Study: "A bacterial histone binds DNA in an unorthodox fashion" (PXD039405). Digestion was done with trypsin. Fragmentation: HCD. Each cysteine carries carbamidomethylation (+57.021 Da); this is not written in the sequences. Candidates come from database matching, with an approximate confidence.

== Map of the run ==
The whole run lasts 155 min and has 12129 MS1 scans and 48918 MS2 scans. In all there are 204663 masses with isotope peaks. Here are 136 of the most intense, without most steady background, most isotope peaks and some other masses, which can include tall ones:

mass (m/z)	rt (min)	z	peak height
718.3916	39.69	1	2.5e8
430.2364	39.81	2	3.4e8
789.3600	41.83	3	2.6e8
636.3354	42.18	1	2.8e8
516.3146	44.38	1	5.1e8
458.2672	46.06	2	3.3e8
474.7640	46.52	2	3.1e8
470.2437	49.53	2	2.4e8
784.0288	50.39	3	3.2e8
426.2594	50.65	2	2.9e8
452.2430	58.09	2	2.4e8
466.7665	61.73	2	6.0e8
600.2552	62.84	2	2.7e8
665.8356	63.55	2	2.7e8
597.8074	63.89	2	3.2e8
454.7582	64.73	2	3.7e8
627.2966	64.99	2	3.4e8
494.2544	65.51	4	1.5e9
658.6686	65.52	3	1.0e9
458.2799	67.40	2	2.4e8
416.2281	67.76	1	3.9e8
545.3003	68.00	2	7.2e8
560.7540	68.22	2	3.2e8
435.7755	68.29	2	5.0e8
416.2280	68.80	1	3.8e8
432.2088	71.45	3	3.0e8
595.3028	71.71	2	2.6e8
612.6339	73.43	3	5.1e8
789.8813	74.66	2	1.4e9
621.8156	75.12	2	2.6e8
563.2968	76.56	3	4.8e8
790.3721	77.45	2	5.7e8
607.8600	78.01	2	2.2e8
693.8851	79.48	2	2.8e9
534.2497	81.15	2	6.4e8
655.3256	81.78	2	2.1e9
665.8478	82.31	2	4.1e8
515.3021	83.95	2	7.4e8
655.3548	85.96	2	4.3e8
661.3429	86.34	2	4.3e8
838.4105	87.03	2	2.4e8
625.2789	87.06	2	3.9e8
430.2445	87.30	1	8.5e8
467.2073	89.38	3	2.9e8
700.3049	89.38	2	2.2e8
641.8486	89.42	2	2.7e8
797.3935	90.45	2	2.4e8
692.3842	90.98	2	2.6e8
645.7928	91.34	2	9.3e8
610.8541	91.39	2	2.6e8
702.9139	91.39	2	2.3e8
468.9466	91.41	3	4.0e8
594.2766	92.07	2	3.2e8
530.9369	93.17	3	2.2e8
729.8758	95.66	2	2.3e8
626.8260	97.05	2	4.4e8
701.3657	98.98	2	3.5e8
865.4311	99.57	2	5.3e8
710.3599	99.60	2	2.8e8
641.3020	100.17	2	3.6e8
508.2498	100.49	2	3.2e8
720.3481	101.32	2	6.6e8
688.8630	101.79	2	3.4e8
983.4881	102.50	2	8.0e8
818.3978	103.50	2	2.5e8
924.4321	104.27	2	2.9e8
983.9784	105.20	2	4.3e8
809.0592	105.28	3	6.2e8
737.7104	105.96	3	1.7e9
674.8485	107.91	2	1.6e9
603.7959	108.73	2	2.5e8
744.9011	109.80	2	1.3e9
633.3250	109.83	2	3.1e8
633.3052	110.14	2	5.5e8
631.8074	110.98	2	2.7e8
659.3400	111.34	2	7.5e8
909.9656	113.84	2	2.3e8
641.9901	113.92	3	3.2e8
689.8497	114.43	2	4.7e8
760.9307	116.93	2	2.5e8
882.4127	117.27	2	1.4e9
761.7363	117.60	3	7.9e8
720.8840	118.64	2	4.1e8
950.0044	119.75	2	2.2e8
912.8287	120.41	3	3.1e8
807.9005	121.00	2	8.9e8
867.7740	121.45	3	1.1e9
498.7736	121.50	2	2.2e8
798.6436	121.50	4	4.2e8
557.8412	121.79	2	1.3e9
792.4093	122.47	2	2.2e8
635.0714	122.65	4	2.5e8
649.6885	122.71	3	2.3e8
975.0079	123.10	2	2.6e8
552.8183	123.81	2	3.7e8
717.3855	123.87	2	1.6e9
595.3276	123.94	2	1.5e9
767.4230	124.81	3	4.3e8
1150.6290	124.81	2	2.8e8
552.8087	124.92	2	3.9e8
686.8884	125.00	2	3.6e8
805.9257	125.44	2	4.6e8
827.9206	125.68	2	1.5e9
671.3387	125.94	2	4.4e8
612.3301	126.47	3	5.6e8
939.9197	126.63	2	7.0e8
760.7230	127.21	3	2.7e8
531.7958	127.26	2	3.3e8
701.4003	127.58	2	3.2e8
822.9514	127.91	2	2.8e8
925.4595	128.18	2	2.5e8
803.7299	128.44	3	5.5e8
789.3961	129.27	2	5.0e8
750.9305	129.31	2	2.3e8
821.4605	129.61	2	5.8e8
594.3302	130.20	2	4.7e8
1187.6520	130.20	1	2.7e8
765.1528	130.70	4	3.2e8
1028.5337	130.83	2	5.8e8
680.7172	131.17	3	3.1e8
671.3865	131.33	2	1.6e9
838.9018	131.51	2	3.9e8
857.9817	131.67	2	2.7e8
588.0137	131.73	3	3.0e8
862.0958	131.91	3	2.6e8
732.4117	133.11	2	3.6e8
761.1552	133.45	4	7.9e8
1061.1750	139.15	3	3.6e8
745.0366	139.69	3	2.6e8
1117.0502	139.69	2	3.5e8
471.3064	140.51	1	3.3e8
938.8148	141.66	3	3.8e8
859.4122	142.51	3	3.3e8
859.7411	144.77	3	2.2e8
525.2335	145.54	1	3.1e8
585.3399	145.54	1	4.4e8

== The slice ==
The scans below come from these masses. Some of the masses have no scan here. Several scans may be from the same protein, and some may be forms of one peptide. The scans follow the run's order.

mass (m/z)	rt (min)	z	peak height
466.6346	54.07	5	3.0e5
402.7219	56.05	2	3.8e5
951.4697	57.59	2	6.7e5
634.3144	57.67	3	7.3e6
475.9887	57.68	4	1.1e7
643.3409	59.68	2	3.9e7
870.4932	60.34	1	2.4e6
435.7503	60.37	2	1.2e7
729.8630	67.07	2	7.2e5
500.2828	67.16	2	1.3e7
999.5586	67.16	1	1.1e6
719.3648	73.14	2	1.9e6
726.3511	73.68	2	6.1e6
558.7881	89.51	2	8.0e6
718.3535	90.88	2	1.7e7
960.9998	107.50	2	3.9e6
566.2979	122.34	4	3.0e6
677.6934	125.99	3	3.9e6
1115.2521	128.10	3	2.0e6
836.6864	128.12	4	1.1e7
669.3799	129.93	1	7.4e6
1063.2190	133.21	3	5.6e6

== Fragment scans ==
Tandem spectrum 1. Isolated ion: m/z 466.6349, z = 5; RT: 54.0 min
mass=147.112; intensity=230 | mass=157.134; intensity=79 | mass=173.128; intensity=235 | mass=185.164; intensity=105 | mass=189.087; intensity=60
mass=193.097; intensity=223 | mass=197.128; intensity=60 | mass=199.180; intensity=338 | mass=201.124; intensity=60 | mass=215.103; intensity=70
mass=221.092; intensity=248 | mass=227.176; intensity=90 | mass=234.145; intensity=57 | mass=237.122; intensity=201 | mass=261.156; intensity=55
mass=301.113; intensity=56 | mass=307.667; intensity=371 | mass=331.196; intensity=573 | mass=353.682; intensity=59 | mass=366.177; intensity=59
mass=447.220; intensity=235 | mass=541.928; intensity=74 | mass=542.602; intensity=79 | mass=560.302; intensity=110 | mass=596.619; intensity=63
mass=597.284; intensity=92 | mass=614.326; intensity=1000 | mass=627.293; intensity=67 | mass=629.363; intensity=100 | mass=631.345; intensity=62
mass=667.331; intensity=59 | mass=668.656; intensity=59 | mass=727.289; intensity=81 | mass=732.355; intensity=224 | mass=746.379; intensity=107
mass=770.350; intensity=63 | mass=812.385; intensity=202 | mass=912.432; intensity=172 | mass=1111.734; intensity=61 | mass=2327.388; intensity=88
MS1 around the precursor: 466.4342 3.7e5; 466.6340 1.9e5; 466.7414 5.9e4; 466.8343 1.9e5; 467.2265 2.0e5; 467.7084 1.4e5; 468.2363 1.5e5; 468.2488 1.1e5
Proposed peptide: IIVDTYGGHGAHGGGAFSGKDPSK picked at isotope +1 (confidence 0.90)
Identified fragments:
y(1)+: 147.112
y(2)+: 234.145
y(3)+: 331.196
y(6)+: 631.345
y(18)++: 812.385
y(18)+++: 541.928
b(2)+: 227.176
b(16)++: 732.355
y(4)-NH3++: 215.103
a(2)+: 199.180
internal YG-CO: 193.097
internal YG: 221.092

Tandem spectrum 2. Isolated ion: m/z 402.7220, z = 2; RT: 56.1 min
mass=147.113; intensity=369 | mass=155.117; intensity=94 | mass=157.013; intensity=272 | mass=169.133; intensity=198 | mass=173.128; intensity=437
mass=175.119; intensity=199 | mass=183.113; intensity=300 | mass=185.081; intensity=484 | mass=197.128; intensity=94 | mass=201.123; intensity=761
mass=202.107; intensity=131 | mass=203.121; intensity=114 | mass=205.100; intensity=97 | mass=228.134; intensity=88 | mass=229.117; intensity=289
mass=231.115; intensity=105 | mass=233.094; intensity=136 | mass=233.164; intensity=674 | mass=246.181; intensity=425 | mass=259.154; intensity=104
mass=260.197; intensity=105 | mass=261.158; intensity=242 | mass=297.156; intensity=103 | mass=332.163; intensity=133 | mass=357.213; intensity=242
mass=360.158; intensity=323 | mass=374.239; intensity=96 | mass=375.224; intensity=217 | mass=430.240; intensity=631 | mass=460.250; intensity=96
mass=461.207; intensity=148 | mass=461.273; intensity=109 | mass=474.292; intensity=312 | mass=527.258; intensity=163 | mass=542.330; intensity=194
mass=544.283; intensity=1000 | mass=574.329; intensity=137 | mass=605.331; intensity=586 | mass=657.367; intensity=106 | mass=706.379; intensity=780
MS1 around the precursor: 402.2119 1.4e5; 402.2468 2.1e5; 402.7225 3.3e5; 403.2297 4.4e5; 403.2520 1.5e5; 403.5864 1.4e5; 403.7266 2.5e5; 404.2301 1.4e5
Proposed peptide: FINPTGR (confidence 0.95)
Identified fragments:
y(1)+: 175.119
y(4)+: 430.240
y(5)+: 544.283
y(6)+: 657.367
b(2)+: 261.158
y(5)-NH3+: 527.258
a(2)+: 233.164

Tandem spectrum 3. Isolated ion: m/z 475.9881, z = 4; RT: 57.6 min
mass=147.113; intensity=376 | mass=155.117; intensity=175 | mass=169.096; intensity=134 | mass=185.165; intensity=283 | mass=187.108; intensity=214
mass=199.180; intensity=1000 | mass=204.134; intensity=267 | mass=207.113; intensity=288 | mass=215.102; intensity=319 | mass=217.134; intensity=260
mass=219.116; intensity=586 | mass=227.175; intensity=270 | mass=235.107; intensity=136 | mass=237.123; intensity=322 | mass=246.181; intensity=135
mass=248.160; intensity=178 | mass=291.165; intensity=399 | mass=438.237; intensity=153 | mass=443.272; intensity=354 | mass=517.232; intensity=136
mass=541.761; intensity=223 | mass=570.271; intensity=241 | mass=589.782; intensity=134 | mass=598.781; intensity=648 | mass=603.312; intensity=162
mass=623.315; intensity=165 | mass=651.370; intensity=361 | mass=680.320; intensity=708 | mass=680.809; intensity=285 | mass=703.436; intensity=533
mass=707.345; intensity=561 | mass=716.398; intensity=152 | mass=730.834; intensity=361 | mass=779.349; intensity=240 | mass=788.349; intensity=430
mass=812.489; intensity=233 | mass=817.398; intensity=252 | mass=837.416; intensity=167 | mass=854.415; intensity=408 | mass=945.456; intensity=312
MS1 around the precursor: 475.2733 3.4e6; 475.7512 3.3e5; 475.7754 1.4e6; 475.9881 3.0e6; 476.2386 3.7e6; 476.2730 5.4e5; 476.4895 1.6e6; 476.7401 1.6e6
Proposed peptide: IIVDTYGGHGAHGGGAFSGK (confidence 0.99)
Identified fragments:
y(1)+: 147.113
y(2)+: 204.134
y(3)+: 291.165
y(4)+: 438.237
y(7)+: 623.315
y(9)+: 817.398
y(11)+: 945.456
y(12)++: 541.761
y(13)++: 570.271
y(14)++: 598.781
y(15)++: 680.320
y(16)++: 730.834
y(17)++: 788.349
b(2)+: 227.175
y(2)-NH3+: 187.108
y(14)-H2O++: 589.782
y(17)-H2O++: 779.349
a(2)+: 199.180
internal FS-CO: 207.113
internal VD: 215.102
internal FS: 235.107

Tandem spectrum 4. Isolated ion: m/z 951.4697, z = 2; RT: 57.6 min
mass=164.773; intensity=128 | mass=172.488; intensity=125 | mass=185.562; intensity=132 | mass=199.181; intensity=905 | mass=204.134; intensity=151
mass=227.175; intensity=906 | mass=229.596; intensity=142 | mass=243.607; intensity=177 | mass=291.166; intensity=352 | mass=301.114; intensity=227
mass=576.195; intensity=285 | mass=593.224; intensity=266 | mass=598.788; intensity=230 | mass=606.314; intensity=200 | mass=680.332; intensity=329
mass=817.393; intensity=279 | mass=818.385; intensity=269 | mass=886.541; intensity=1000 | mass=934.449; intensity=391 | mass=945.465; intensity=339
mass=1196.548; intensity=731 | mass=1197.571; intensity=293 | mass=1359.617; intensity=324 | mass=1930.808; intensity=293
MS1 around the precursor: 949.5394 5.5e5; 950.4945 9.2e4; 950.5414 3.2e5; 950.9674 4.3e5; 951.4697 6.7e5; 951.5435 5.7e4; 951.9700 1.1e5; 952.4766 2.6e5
Proposed peptide: IIVDTYGGHGAHGGGAFSGK picked at isotope +1 (confidence 0.90)
Identified fragments:
y(2)+: 204.134
y(3)+: 291.166
y(8)+: 680.332
y(9)+: 817.393
y(14)+: 1196.548
y(15)+: 1359.617
b(2)+: 227.175
a(2)+: 199.181

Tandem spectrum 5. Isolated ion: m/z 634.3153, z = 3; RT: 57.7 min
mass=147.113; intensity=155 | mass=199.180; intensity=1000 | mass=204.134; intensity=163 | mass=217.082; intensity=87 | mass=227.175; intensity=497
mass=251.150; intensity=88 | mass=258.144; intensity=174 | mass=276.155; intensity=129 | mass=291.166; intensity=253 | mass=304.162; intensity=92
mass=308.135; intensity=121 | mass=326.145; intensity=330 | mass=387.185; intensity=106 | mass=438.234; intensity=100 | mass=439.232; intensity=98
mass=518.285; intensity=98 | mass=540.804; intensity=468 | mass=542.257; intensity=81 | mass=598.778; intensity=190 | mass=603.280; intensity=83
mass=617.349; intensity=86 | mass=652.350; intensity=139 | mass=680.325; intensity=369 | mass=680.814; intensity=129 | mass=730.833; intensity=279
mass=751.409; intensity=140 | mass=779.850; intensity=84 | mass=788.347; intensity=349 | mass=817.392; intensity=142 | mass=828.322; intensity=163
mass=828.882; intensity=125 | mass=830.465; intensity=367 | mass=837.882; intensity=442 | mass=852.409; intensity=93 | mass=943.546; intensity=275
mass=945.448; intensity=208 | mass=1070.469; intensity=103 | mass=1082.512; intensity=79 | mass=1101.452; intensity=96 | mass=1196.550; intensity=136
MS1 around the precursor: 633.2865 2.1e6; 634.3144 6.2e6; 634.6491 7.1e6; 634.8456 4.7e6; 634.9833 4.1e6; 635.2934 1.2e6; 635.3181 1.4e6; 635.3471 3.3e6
Same neutral mass as scan 3, at another charge and at about the same time. Recurring here: scan 3's y(2)+, y(3)+, y(4)+, y(9)+, y(11)+, y(14)++, y(16)++ and y(17)++.
Proposed peptide: IIVDTYGGHGAHGGGAFSGK (confidence 0.99)
Identified fragments:
y(1)+: 147.113
y(2)+: 204.134
y(3)+: 291.166
y(4)+: 438.234
y(9)+: 817.392
y(11)+: 945.448
y(12)+: 1082.512
y(14)+: 1196.550
y(14)++: 598.778
y(16)++: 730.833
y(17)++: 788.347
y(18)++: 837.882
b(2)+: 227.175
y(18)-H2O++: 828.882
a(2)+: 199.180
internal DT: 217.082
Likely also present: TSHINVVLEEK/2 at m/z 634.85, with y(2)+ 276.155, b(3)+ 326.145, b(4)+ 439.232, y(5)+ 617.349, b(7)+ 751.409, y(8)+ 943.546

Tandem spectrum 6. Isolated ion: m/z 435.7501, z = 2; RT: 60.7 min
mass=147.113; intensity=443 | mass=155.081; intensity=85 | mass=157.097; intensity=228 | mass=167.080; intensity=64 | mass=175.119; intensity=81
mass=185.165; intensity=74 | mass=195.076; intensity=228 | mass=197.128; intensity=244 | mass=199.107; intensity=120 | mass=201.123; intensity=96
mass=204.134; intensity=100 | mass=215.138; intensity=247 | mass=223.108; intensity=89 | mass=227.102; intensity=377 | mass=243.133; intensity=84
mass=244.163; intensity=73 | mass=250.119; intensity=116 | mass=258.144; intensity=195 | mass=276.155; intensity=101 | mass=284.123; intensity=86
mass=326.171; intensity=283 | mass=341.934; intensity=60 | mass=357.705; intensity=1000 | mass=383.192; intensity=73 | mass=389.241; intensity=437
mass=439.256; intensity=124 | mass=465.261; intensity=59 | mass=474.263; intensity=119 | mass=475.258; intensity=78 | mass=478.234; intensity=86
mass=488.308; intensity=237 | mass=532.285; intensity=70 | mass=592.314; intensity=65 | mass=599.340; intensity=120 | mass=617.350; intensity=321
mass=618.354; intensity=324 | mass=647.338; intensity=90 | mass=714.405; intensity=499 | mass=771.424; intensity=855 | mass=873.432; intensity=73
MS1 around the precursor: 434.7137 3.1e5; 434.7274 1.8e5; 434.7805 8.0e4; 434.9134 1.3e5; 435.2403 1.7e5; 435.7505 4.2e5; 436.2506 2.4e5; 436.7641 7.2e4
Proposed peptide: VGPEVLEK (confidence 0.99)
Identified fragments:
y(1)+: 147.113
y(2)+: 276.155
y(3)+: 389.241
y(4)+: 488.308
y(5)+: 617.350
y(6)+: 714.405
y(6)++: 357.705
y(7)+: 771.424
b(2)+: 157.097
b(4)+: 383.192
y(2)-H2O+: 258.144
y(5)-H2O+: 599.340
internal GP: 155.081
internal PE-CO: 199.107
internal LE-CO: 215.138
internal PE: 227.102
internal LE: 243.133
internal GPE: 284.123
internal PEV: 326.171
internal PEVL: 439.256

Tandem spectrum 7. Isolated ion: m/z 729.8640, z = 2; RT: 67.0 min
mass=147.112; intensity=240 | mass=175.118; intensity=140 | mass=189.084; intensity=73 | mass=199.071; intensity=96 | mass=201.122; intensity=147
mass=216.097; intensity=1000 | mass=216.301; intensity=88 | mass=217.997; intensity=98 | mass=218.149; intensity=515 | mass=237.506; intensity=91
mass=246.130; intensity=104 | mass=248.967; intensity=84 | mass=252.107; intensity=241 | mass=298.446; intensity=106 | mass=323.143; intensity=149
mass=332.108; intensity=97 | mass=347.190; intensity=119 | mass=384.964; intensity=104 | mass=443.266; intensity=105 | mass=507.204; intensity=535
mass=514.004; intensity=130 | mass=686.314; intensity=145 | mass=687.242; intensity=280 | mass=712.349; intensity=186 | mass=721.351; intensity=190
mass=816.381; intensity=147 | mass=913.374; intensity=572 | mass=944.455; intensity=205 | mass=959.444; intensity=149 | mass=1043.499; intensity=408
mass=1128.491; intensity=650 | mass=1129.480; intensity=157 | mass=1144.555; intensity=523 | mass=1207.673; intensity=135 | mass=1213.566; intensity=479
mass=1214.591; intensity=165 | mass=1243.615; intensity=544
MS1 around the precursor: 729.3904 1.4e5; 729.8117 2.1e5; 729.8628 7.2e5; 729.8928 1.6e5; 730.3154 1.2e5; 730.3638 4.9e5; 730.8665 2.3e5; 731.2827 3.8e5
Proposed peptide: SQVTVQYENGIAK and a sodium ion in place of a proton (+21.982 Da), position not fixed by the fragments (confidence 0.90)
Identified fragments:
y(1)+: 147.112
y(2)+: 218.149
y(7)+: 816.381
y(9)+: 1043.499
y(10)+: 1144.555
y(11)+: 1243.615
b(2)+: 216.097
b(10)+: 1128.491
y(2)-NH3+: 201.122
b(2)-NH3+: 199.071
p-NH3++: 721.351

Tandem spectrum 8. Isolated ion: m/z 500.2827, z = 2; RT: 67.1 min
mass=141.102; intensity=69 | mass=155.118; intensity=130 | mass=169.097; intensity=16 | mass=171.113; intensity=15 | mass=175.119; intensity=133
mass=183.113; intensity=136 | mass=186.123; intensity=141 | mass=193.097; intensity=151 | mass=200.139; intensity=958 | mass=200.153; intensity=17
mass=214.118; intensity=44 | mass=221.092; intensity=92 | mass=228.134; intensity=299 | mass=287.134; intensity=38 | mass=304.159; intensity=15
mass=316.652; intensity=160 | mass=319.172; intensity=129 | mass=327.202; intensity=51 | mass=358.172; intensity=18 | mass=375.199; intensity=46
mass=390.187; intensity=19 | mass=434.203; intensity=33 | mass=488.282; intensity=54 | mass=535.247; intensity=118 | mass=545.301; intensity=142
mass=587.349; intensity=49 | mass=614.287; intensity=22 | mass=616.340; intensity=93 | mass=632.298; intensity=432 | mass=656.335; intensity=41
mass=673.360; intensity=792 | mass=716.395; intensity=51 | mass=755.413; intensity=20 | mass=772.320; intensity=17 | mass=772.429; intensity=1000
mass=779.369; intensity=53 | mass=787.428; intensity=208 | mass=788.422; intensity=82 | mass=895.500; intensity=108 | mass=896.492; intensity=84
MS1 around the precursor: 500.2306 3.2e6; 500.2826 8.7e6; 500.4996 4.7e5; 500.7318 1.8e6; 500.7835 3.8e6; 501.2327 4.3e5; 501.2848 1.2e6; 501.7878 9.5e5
Proposed peptide: NIVGAGLAER (confidence 0.99)
Identified fragments:
y(1)+: 175.119
y(2)+: 304.159
y(3)+: 375.199
y(4)+: 488.282
y(5)+: 545.301
y(6)+: 616.340
y(7)+: 673.360
y(8)+: 772.429
b(2)+: 228.134
b(3)+: 327.202
y(2)-NH3+: 287.134
y(3)-NH3+: 358.172
y(7)-NH3+: 656.335
a(2)+: 200.139
internal GL: 171.113
Likely also present: GYFPTDGSR/2 at m/z 500.23, with b(2)+ 221.092, y(3)+ 319.172, y(5)+ 535.247, y(6)+ 632.298, y(7)+ 779.369

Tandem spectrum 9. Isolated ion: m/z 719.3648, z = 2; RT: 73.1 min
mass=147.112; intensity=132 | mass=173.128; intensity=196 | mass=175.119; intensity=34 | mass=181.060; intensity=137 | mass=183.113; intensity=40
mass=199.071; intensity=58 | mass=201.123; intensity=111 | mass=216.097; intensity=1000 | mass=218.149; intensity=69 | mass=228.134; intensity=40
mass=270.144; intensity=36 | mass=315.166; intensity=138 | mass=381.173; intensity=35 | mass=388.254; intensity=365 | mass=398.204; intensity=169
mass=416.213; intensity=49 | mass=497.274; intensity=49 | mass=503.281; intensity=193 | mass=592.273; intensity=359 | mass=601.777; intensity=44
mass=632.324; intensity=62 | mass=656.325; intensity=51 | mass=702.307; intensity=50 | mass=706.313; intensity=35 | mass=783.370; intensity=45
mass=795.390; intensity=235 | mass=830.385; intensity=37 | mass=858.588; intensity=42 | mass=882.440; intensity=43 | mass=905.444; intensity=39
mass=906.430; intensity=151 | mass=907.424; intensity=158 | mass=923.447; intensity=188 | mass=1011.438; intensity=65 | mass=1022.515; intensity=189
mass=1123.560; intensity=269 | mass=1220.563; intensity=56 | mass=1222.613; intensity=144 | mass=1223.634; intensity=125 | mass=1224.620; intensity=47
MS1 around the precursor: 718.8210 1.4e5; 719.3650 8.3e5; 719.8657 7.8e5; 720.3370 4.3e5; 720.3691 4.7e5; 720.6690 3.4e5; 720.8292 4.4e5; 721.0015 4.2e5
Against scan 7, the neutral mass is about 21.00 Da lighter. Recurring here: that scan's b(2)+, y(1)+ and y(2)+. Moved by the same mass: scan 7's y(7)+ to 795.390, y(9)+ to 1022.515, y(10)+ to 1123.560.
Proposed peptide: SQVTVQYEN(+0.98)GIAK (confidence 0.99)
Identified fragments:
y(1)+: 147.112
y(2)+: 218.149
y(4)+: 388.254
y(5)+: 503.281
y(6)+: 632.324
y(7)+: 795.390
y(8)+: 923.447
y(9)+: 1022.515
y(10)+: 1123.560
b(2)+: 216.097
b(3)+: 315.166
b(4)+: 416.213
b(11)+: 1220.563
y(2)-NH3+: 201.123
y(8)-H2O+: 905.444
y(8)-NH3+: 906.430
b(2)-NH3+: 199.071
b(5)-H2O+: 497.274
internal QV: 228.134

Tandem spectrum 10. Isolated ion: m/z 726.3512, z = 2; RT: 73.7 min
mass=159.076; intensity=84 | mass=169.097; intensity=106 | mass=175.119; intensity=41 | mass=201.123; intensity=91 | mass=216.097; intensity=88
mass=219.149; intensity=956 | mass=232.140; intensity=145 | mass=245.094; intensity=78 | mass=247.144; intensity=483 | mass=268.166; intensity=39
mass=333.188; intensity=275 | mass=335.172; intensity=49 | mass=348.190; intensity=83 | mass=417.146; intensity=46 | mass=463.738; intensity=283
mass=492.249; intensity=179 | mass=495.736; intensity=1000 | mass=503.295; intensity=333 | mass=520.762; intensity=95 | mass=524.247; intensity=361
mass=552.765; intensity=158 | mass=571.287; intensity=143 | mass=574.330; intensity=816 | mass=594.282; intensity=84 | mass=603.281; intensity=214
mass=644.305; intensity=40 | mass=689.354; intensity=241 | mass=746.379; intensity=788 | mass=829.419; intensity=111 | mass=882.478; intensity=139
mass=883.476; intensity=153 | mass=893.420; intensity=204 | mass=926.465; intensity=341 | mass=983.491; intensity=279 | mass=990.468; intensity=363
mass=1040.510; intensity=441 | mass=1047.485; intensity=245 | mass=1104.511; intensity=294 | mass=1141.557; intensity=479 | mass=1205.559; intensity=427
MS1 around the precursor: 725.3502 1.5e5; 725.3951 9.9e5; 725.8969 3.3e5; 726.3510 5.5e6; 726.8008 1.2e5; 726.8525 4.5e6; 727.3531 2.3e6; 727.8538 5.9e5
Proposed peptide: FVTGGPM(+15.99)GDAGLTGR (confidence 0.99)
Identified fragments:
y(1)+: 175.119
y(2)+: 232.140
y(3)+: 333.188
y(5)+: 503.295
y(6)+: 574.330
y(7)+: 689.354
y(8)+: 746.379
y(9)+: 893.420
y(10)+: 990.468
y(10)++: 495.736
y(11)+: 1047.485
y(11)++: 524.247
y(12)+: 1104.511
y(13)+: 1205.559
y(13)++: 603.281
b(2)+: 247.144
b(3)+: 348.190
y(9)-CH4SO+: 829.419
y(10)-CH4SO+: 926.465
y(10)-CH4SO++: 463.738
y(11)-CH4SO+: 983.491
y(11)-CH4SO++: 492.249
y(12)-CH4SO+: 1040.510
y(13)-CH4SO+: 1141.557
y(13)-CH4SO++: 571.287
y(13)-H2O++: 594.282
y(14)-NH3++: 644.305
a(2)+: 219.149
internal TG: 159.076
internal VT: 201.123
internal TGG: 216.097
internal PM(+15.99): 245.094
internal PM(+15.99)GD: 417.146

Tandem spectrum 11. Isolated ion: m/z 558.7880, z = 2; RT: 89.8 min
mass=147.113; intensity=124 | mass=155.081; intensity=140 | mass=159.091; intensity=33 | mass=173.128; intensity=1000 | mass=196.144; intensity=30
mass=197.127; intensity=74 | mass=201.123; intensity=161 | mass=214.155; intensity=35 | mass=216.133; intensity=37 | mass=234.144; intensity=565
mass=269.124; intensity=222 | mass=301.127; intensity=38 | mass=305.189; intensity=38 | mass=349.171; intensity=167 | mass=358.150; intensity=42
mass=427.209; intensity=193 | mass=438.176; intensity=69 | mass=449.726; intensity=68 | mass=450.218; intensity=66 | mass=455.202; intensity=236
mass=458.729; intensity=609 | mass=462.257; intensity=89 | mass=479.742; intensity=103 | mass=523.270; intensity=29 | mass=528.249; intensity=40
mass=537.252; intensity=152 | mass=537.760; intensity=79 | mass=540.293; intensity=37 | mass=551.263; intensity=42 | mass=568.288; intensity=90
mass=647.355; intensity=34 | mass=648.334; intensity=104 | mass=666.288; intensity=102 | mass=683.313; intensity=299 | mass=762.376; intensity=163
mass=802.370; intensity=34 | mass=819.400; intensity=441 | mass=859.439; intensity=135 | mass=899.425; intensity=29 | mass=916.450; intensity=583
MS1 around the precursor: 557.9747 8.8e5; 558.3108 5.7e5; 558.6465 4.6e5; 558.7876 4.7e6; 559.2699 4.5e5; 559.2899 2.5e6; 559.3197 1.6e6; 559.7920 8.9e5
Proposed peptide: SIPGNWIDSK (confidence 0.99)
Identified fragments:
y(1)+: 147.113
y(2)+: 234.144
y(3)+: 349.171
y(4)+: 462.257
y(5)+: 648.334
y(6)+: 762.376
y(7)+: 819.400
y(8)+: 916.450
y(8)++: 458.729
b(2)+: 201.123
y(2)-H2O+: 216.133
y(7)-NH3+: 802.370
y(8)-NH3+: 899.425
y(8)-H2O++: 449.726
y(8)-NH3++: 450.218
a(2)+: 173.128
internal PG: 155.081
internal PGN: 269.124
internal NW: 301.127
internal GNW: 358.150
internal PGNW: 455.202
internal PGNWI: 568.288
internal PGNWID: 683.313
imm(W): 159.091

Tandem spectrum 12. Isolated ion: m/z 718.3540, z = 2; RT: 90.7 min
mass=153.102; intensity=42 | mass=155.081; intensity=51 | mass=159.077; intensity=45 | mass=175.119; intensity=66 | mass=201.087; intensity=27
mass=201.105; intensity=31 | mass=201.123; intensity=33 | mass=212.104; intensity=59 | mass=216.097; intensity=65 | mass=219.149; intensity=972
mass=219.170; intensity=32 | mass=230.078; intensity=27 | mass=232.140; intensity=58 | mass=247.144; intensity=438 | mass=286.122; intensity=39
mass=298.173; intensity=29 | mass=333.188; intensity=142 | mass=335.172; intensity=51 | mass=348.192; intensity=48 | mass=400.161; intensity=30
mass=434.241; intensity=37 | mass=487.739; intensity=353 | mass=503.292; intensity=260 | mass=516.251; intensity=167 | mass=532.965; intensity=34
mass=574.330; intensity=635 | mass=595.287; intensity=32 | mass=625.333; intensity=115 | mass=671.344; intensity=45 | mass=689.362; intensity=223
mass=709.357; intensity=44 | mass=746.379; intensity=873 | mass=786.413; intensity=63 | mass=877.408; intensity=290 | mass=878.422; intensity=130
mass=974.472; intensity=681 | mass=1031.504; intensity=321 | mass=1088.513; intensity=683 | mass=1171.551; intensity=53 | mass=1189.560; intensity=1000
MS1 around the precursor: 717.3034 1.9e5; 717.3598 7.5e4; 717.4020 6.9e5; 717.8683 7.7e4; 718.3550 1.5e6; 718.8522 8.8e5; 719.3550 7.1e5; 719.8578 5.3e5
Against scan 10, this peptide measures about 15.99 Da lighter. The peaks in common include scan 10's b(3)+, y(1)+, y(2)+, y(3)+, y(5)+, y(6)+, y(7)+ and y(8)+. Moved by the same mass, divided by the ion's charge: that scan's y(10)+ to 974.472, y(10)++ to 487.739, y(11)++ to 516.251, y(12)+ to 1088.513, y(13)+ to 1189.560.
Proposed peptide: FVTGGPMGDAGLTGR (confidence 0.99)
Identified fragments:
y(1)+: 175.119
y(2)+: 232.140
y(3)+: 333.188
y(5)+: 503.292
y(6)+: 574.330
y(7)+: 689.362
y(8)+: 746.379
y(10)+: 974.472
y(10)++: 487.739
y(11)++: 516.251
y(12)+: 1088.513
y(13)+: 1189.560
y(13)++: 595.287
b(2)+: 247.144
b(3)+: 348.192
y(7)-H2O+: 671.344
y(13)-H2O+: 1171.551
a(2)+: 219.149
internal GP: 155.081
internal TG: 159.077
internal VT: 201.123
internal GGP: 212.104
internal TGG: 216.097
internal GPM: 286.122

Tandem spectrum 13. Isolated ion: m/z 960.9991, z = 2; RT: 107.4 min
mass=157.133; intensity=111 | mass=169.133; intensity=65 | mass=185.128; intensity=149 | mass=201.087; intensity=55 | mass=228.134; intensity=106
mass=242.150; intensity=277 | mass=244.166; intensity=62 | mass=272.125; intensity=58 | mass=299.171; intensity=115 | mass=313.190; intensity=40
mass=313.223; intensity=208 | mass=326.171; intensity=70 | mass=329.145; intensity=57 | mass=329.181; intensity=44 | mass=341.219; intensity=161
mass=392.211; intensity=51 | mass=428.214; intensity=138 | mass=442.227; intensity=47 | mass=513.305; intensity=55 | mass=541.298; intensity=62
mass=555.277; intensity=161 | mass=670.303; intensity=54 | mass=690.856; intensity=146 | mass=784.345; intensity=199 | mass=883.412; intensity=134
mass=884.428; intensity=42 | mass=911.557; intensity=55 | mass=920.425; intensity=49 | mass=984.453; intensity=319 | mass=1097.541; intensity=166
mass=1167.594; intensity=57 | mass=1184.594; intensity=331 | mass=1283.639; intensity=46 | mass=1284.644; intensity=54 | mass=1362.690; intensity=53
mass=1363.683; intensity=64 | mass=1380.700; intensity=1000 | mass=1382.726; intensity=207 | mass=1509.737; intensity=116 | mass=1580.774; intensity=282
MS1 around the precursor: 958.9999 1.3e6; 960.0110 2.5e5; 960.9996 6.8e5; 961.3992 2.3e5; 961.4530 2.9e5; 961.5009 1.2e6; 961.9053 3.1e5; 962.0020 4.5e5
Proposed peptide: AIGVAEPVSITVNDYGTSK (confidence 0.99)
Identified fragments:
y(4)+: 392.211
y(5)+: 555.277
y(6)+: 670.303
y(7)+: 784.345
y(8)+: 883.412
y(9)+: 984.453
y(10)+: 1097.541
y(11)+: 1184.594
y(12)+: 1283.639
y(13)+: 1380.700
y(13)++: 690.856
y(14)+: 1509.737
y(15)+: 1580.774
b(2)+: 185.128
b(3)+: 242.150
b(4)+: 341.219
b(6)+: 541.298
y(13)-H2O+: 1362.690
y(13)-NH3+: 1363.683
a(2)+: 157.133
a(4)+: 313.223
a(6)+: 513.305
internal AE: 201.087
internal GVA: 228.134
internal EPV: 326.171
internal VND: 329.145
y(12)+ M+1: 1284.644

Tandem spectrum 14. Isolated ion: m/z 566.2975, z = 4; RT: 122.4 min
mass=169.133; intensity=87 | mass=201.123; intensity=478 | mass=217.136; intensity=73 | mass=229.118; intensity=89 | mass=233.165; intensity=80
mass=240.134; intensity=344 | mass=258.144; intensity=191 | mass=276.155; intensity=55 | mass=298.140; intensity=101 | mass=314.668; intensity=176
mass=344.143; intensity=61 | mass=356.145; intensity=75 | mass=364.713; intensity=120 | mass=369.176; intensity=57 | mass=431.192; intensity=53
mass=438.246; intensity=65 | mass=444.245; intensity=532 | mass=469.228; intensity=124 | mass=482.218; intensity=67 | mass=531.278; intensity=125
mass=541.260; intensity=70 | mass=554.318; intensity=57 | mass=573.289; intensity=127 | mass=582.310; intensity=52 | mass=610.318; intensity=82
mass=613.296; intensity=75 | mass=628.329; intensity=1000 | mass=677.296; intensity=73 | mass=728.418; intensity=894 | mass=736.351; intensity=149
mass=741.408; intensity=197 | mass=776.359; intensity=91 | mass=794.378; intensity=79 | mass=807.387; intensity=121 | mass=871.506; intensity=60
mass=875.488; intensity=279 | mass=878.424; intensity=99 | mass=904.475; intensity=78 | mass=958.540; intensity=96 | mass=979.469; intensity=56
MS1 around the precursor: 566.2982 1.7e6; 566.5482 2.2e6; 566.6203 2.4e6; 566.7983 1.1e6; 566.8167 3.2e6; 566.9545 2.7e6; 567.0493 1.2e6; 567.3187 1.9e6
Proposed peptide: DLDLLRPIYSPTAAYGHFGR (confidence 0.90)
Identified fragments:
y(5)+: 573.289
y(6)+: 736.351
y(7)+: 807.387
y(8)+: 878.424
y(9)+: 979.469
b(2)+: 229.118
b(3)+: 344.143
a(2)+: 201.123
Likely also present: LMDAVTYYLPSPAEK/3 at m/z 566.62, with y(2)+ 276.155, b(4)+ 431.192, y(4)+ 444.245, y(5)+ 531.278, y(6)+ 628.329, y(7)+ 741.408, b(7)+ 794.378, y(8)+ 904.475

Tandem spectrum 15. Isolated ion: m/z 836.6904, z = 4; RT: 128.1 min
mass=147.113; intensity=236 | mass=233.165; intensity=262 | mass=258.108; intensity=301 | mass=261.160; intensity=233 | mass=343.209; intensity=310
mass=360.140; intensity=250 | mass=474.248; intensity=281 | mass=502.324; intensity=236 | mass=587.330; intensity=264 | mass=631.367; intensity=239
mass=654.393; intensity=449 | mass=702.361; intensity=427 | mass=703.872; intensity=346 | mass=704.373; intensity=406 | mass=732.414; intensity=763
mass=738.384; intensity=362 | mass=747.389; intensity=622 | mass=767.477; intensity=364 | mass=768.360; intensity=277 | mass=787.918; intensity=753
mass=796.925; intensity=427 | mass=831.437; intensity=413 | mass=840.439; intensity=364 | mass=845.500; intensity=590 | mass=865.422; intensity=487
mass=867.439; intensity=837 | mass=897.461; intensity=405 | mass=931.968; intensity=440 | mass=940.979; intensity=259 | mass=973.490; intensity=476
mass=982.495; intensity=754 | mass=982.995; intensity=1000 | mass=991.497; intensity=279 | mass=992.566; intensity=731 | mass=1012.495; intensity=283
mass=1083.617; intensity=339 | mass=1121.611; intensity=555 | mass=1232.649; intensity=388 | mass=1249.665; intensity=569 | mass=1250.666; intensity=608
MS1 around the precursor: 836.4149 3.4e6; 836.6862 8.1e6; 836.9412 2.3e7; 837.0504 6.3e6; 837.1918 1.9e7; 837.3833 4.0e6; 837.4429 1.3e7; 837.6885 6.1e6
Proposed peptide: RIDAVVISTQHADSVSNSTIQEFITEELIK (confidence 0.99)
Identified fragments:
y(1)+: 147.113
y(4)+: 502.324
y(5)+: 631.367
y(6)+: 732.414
y(7)+: 845.500
y(8)+: 992.566
y(9)+: 1121.611
y(10)+: 1249.665
b(6)+: 654.393
b(7)+: 767.477
b(10)+: 1083.617
b(13)++: 703.872
b(14)++: 747.389
b(15)++: 796.925
b(16)++: 840.439
b(17)++: 897.461
b(18)++: 940.979
b(19)++: 991.497
y(10)-NH3+: 1232.649
b(14)-H2O++: 738.384
b(15)-H2O++: 787.918
b(16)-H2O++: 831.437
b(18)-H2O++: 931.968
b(19)-H2O++: 982.495
b(19)-NH3++: 982.995
internal FI-CO: 233.165
internal QE: 258.108
internal FI: 261.160
internal TEE: 360.140
b(13)++ M+1: 704.373
y(10)+ M+1: 1250.666

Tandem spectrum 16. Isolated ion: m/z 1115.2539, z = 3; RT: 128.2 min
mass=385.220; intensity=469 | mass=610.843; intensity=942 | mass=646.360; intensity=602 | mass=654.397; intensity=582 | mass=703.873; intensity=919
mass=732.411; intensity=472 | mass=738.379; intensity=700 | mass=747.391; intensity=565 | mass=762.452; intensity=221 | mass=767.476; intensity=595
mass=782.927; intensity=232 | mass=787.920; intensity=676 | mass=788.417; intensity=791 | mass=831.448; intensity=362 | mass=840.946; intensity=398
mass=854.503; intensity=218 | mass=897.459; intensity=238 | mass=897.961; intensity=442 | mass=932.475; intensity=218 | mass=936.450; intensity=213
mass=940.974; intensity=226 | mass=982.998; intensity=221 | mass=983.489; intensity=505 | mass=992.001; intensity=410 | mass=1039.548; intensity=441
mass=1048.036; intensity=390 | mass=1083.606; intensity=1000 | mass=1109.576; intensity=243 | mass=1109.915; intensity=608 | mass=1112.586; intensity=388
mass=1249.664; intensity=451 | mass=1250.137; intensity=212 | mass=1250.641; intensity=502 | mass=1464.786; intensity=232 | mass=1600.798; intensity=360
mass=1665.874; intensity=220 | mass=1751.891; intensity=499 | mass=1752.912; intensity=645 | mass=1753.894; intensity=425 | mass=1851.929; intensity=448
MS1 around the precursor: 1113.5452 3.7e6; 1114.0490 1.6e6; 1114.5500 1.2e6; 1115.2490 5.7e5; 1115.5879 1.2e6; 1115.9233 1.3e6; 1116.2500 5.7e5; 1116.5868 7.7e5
The same neutral mass as scan 15, in a different charge state and at about the same time. The peaks in common include scan 15's b(7)+, b(10)+, b(13)++, b(14)++, b(17)++, b(18)++, y(6)+ and y(10)+.
Proposed peptide: RIDAVVISTQHADSVSNSTIQEFITEELIK (confidence 0.99)
Identified fragments:
y(6)+: 732.411
y(10)+: 1249.664
y(15)+: 1751.891
b(3)+: 385.220
b(6)+: 654.397
b(7)+: 767.476
b(8)+: 854.503
b(10)+: 1083.606
b(11)++: 610.843
b(12)++: 646.360
b(13)++: 703.873
b(14)++: 747.391
b(17)++: 897.459
b(18)++: 940.974
b(20)++: 1048.036
b(23)++: 1250.137
b(14)-H2O++: 738.379
b(15)-H2O++: 787.920
b(15)-NH3++: 788.417
b(16)-H2O++: 831.448
b(18)-NH3++: 932.475
b(19)-NH3++: 982.998
b(20)-NH3++: 1039.548
p-NH3+++: 1109.576
b(17)++ M+1: 897.961
p-NH3+++ M+1: 1109.915
b(23)++ M+1: 1250.641

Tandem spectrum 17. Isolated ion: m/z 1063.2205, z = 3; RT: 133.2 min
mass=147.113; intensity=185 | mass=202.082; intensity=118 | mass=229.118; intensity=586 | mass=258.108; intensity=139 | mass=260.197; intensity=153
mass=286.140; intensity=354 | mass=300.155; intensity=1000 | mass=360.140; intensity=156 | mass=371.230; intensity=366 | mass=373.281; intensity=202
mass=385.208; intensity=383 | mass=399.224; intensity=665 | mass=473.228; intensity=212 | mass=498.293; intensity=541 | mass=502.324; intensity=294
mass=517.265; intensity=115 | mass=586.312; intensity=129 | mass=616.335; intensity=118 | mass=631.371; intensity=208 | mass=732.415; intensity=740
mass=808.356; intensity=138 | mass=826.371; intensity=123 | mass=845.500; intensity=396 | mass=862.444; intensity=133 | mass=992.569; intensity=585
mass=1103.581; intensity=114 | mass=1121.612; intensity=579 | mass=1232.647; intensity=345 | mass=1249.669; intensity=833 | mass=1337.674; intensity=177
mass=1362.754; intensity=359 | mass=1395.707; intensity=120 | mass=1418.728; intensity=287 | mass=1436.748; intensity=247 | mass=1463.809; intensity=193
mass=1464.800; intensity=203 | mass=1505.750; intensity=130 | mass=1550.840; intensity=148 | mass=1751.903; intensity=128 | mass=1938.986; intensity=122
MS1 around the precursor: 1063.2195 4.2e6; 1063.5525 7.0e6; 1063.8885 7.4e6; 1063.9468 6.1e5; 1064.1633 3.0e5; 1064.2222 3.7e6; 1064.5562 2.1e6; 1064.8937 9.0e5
Against scan 15, the neutral mass is about 156.09 Da lighter. The peaks in common include scan 15's y(1)+, y(4)+, y(5)+, y(6)+, y(7)+, y(8)+, y(9)+ and y(10)+. Moved by the same mass: scan 15's b(6)+ to 498.293 (b(5)+ here).
Proposed peptide: IDAVVISTQHADSVSNSTIQEFITEELIK (confidence 0.99)
Identified fragments:
y(1)+: 147.113
y(2)+: 260.197
y(3)+: 373.281
y(4)+: 502.324
y(5)+: 631.371
y(6)+: 732.415
y(7)+: 845.500
y(8)+: 992.569
y(9)+: 1121.612
y(10)+: 1249.669
y(11)+: 1362.754
y(12)+: 1463.809
y(13)+: 1550.840
y(15)+: 1751.903
b(2)+: 229.118
b(3)+: 300.155
b(4)+: 399.224
b(5)+: 498.293
b(13)+: 1337.674
b(14)+: 1436.748
b(19)+: 1938.986
y(10)-H2O++: 616.335
b(14)-H2O+: 1418.728
b(15)-H2O+: 1505.750
a(4)+: 371.230
internal SN: 202.082
internal QE: 258.108
internal DAV: 286.140
internal TEE: 360.140
internal DAVV: 385.208
internal ITEE: 473.228
y(12)+ M+1: 1464.800

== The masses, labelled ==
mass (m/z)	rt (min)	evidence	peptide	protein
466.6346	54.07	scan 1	IIVDTYGGHGAHGGGAFSGKDPSK picked at isotope +1	metK
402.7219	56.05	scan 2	FINPTGR	metK
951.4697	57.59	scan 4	IIVDTYGGHGAHGGGAFSGK picked at isotope +1	metK
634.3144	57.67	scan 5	IIVDTYGGHGAHGGGAFSGK	metK
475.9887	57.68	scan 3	IIVDTYGGHGAHGGGAFSGK	metK
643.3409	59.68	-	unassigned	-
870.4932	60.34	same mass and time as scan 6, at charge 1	VGPEVLEK	metK
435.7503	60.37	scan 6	VGPEVLEK	metK
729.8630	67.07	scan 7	SQVTVQYENGIAK and a sodium ion in place of a proton (+21.982 Da), position not fixed by the fragments	metK
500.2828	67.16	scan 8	NIVGAGLAER	metK
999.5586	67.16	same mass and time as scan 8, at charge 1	NIVGAGLAER	metK
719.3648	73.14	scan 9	SQVTVQYEN(+0.98)GIAK	metK
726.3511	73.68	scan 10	FVTGGPM(+15.99)GDAGLTGR	metK
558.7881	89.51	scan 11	SIPGNWIDSK	metK
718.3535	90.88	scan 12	FVTGGPMGDAGLTGR	metK
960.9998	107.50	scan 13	AIGVAEPVSITVNDYGTSK	metK
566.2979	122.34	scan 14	DLDLLRPIYSPTAAYGHFGR	metK
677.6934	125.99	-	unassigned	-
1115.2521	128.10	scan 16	RIDAVVISTQHADSVSNSTIQEFITEELIK	metK
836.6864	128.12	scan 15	RIDAVVISTQHADSVSNSTIQEFITEELIK	metK
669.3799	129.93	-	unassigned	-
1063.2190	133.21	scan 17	IDAVVISTQHADSVSNSTIQEFITEELIK	metK

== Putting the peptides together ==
- Scans 1, 2, 3, 4, 5, 6, 7, 8, 9, 10, 11, 12, 13, 14, 15, 16 and 17: 12 peptides of S-adenosylmethionine synthase (metK, Q6MPK2). These scans cover residues 167-209, 211-220, 224-245, 247-270, 285-294, 302-328 and 344-363 of its 387 residues.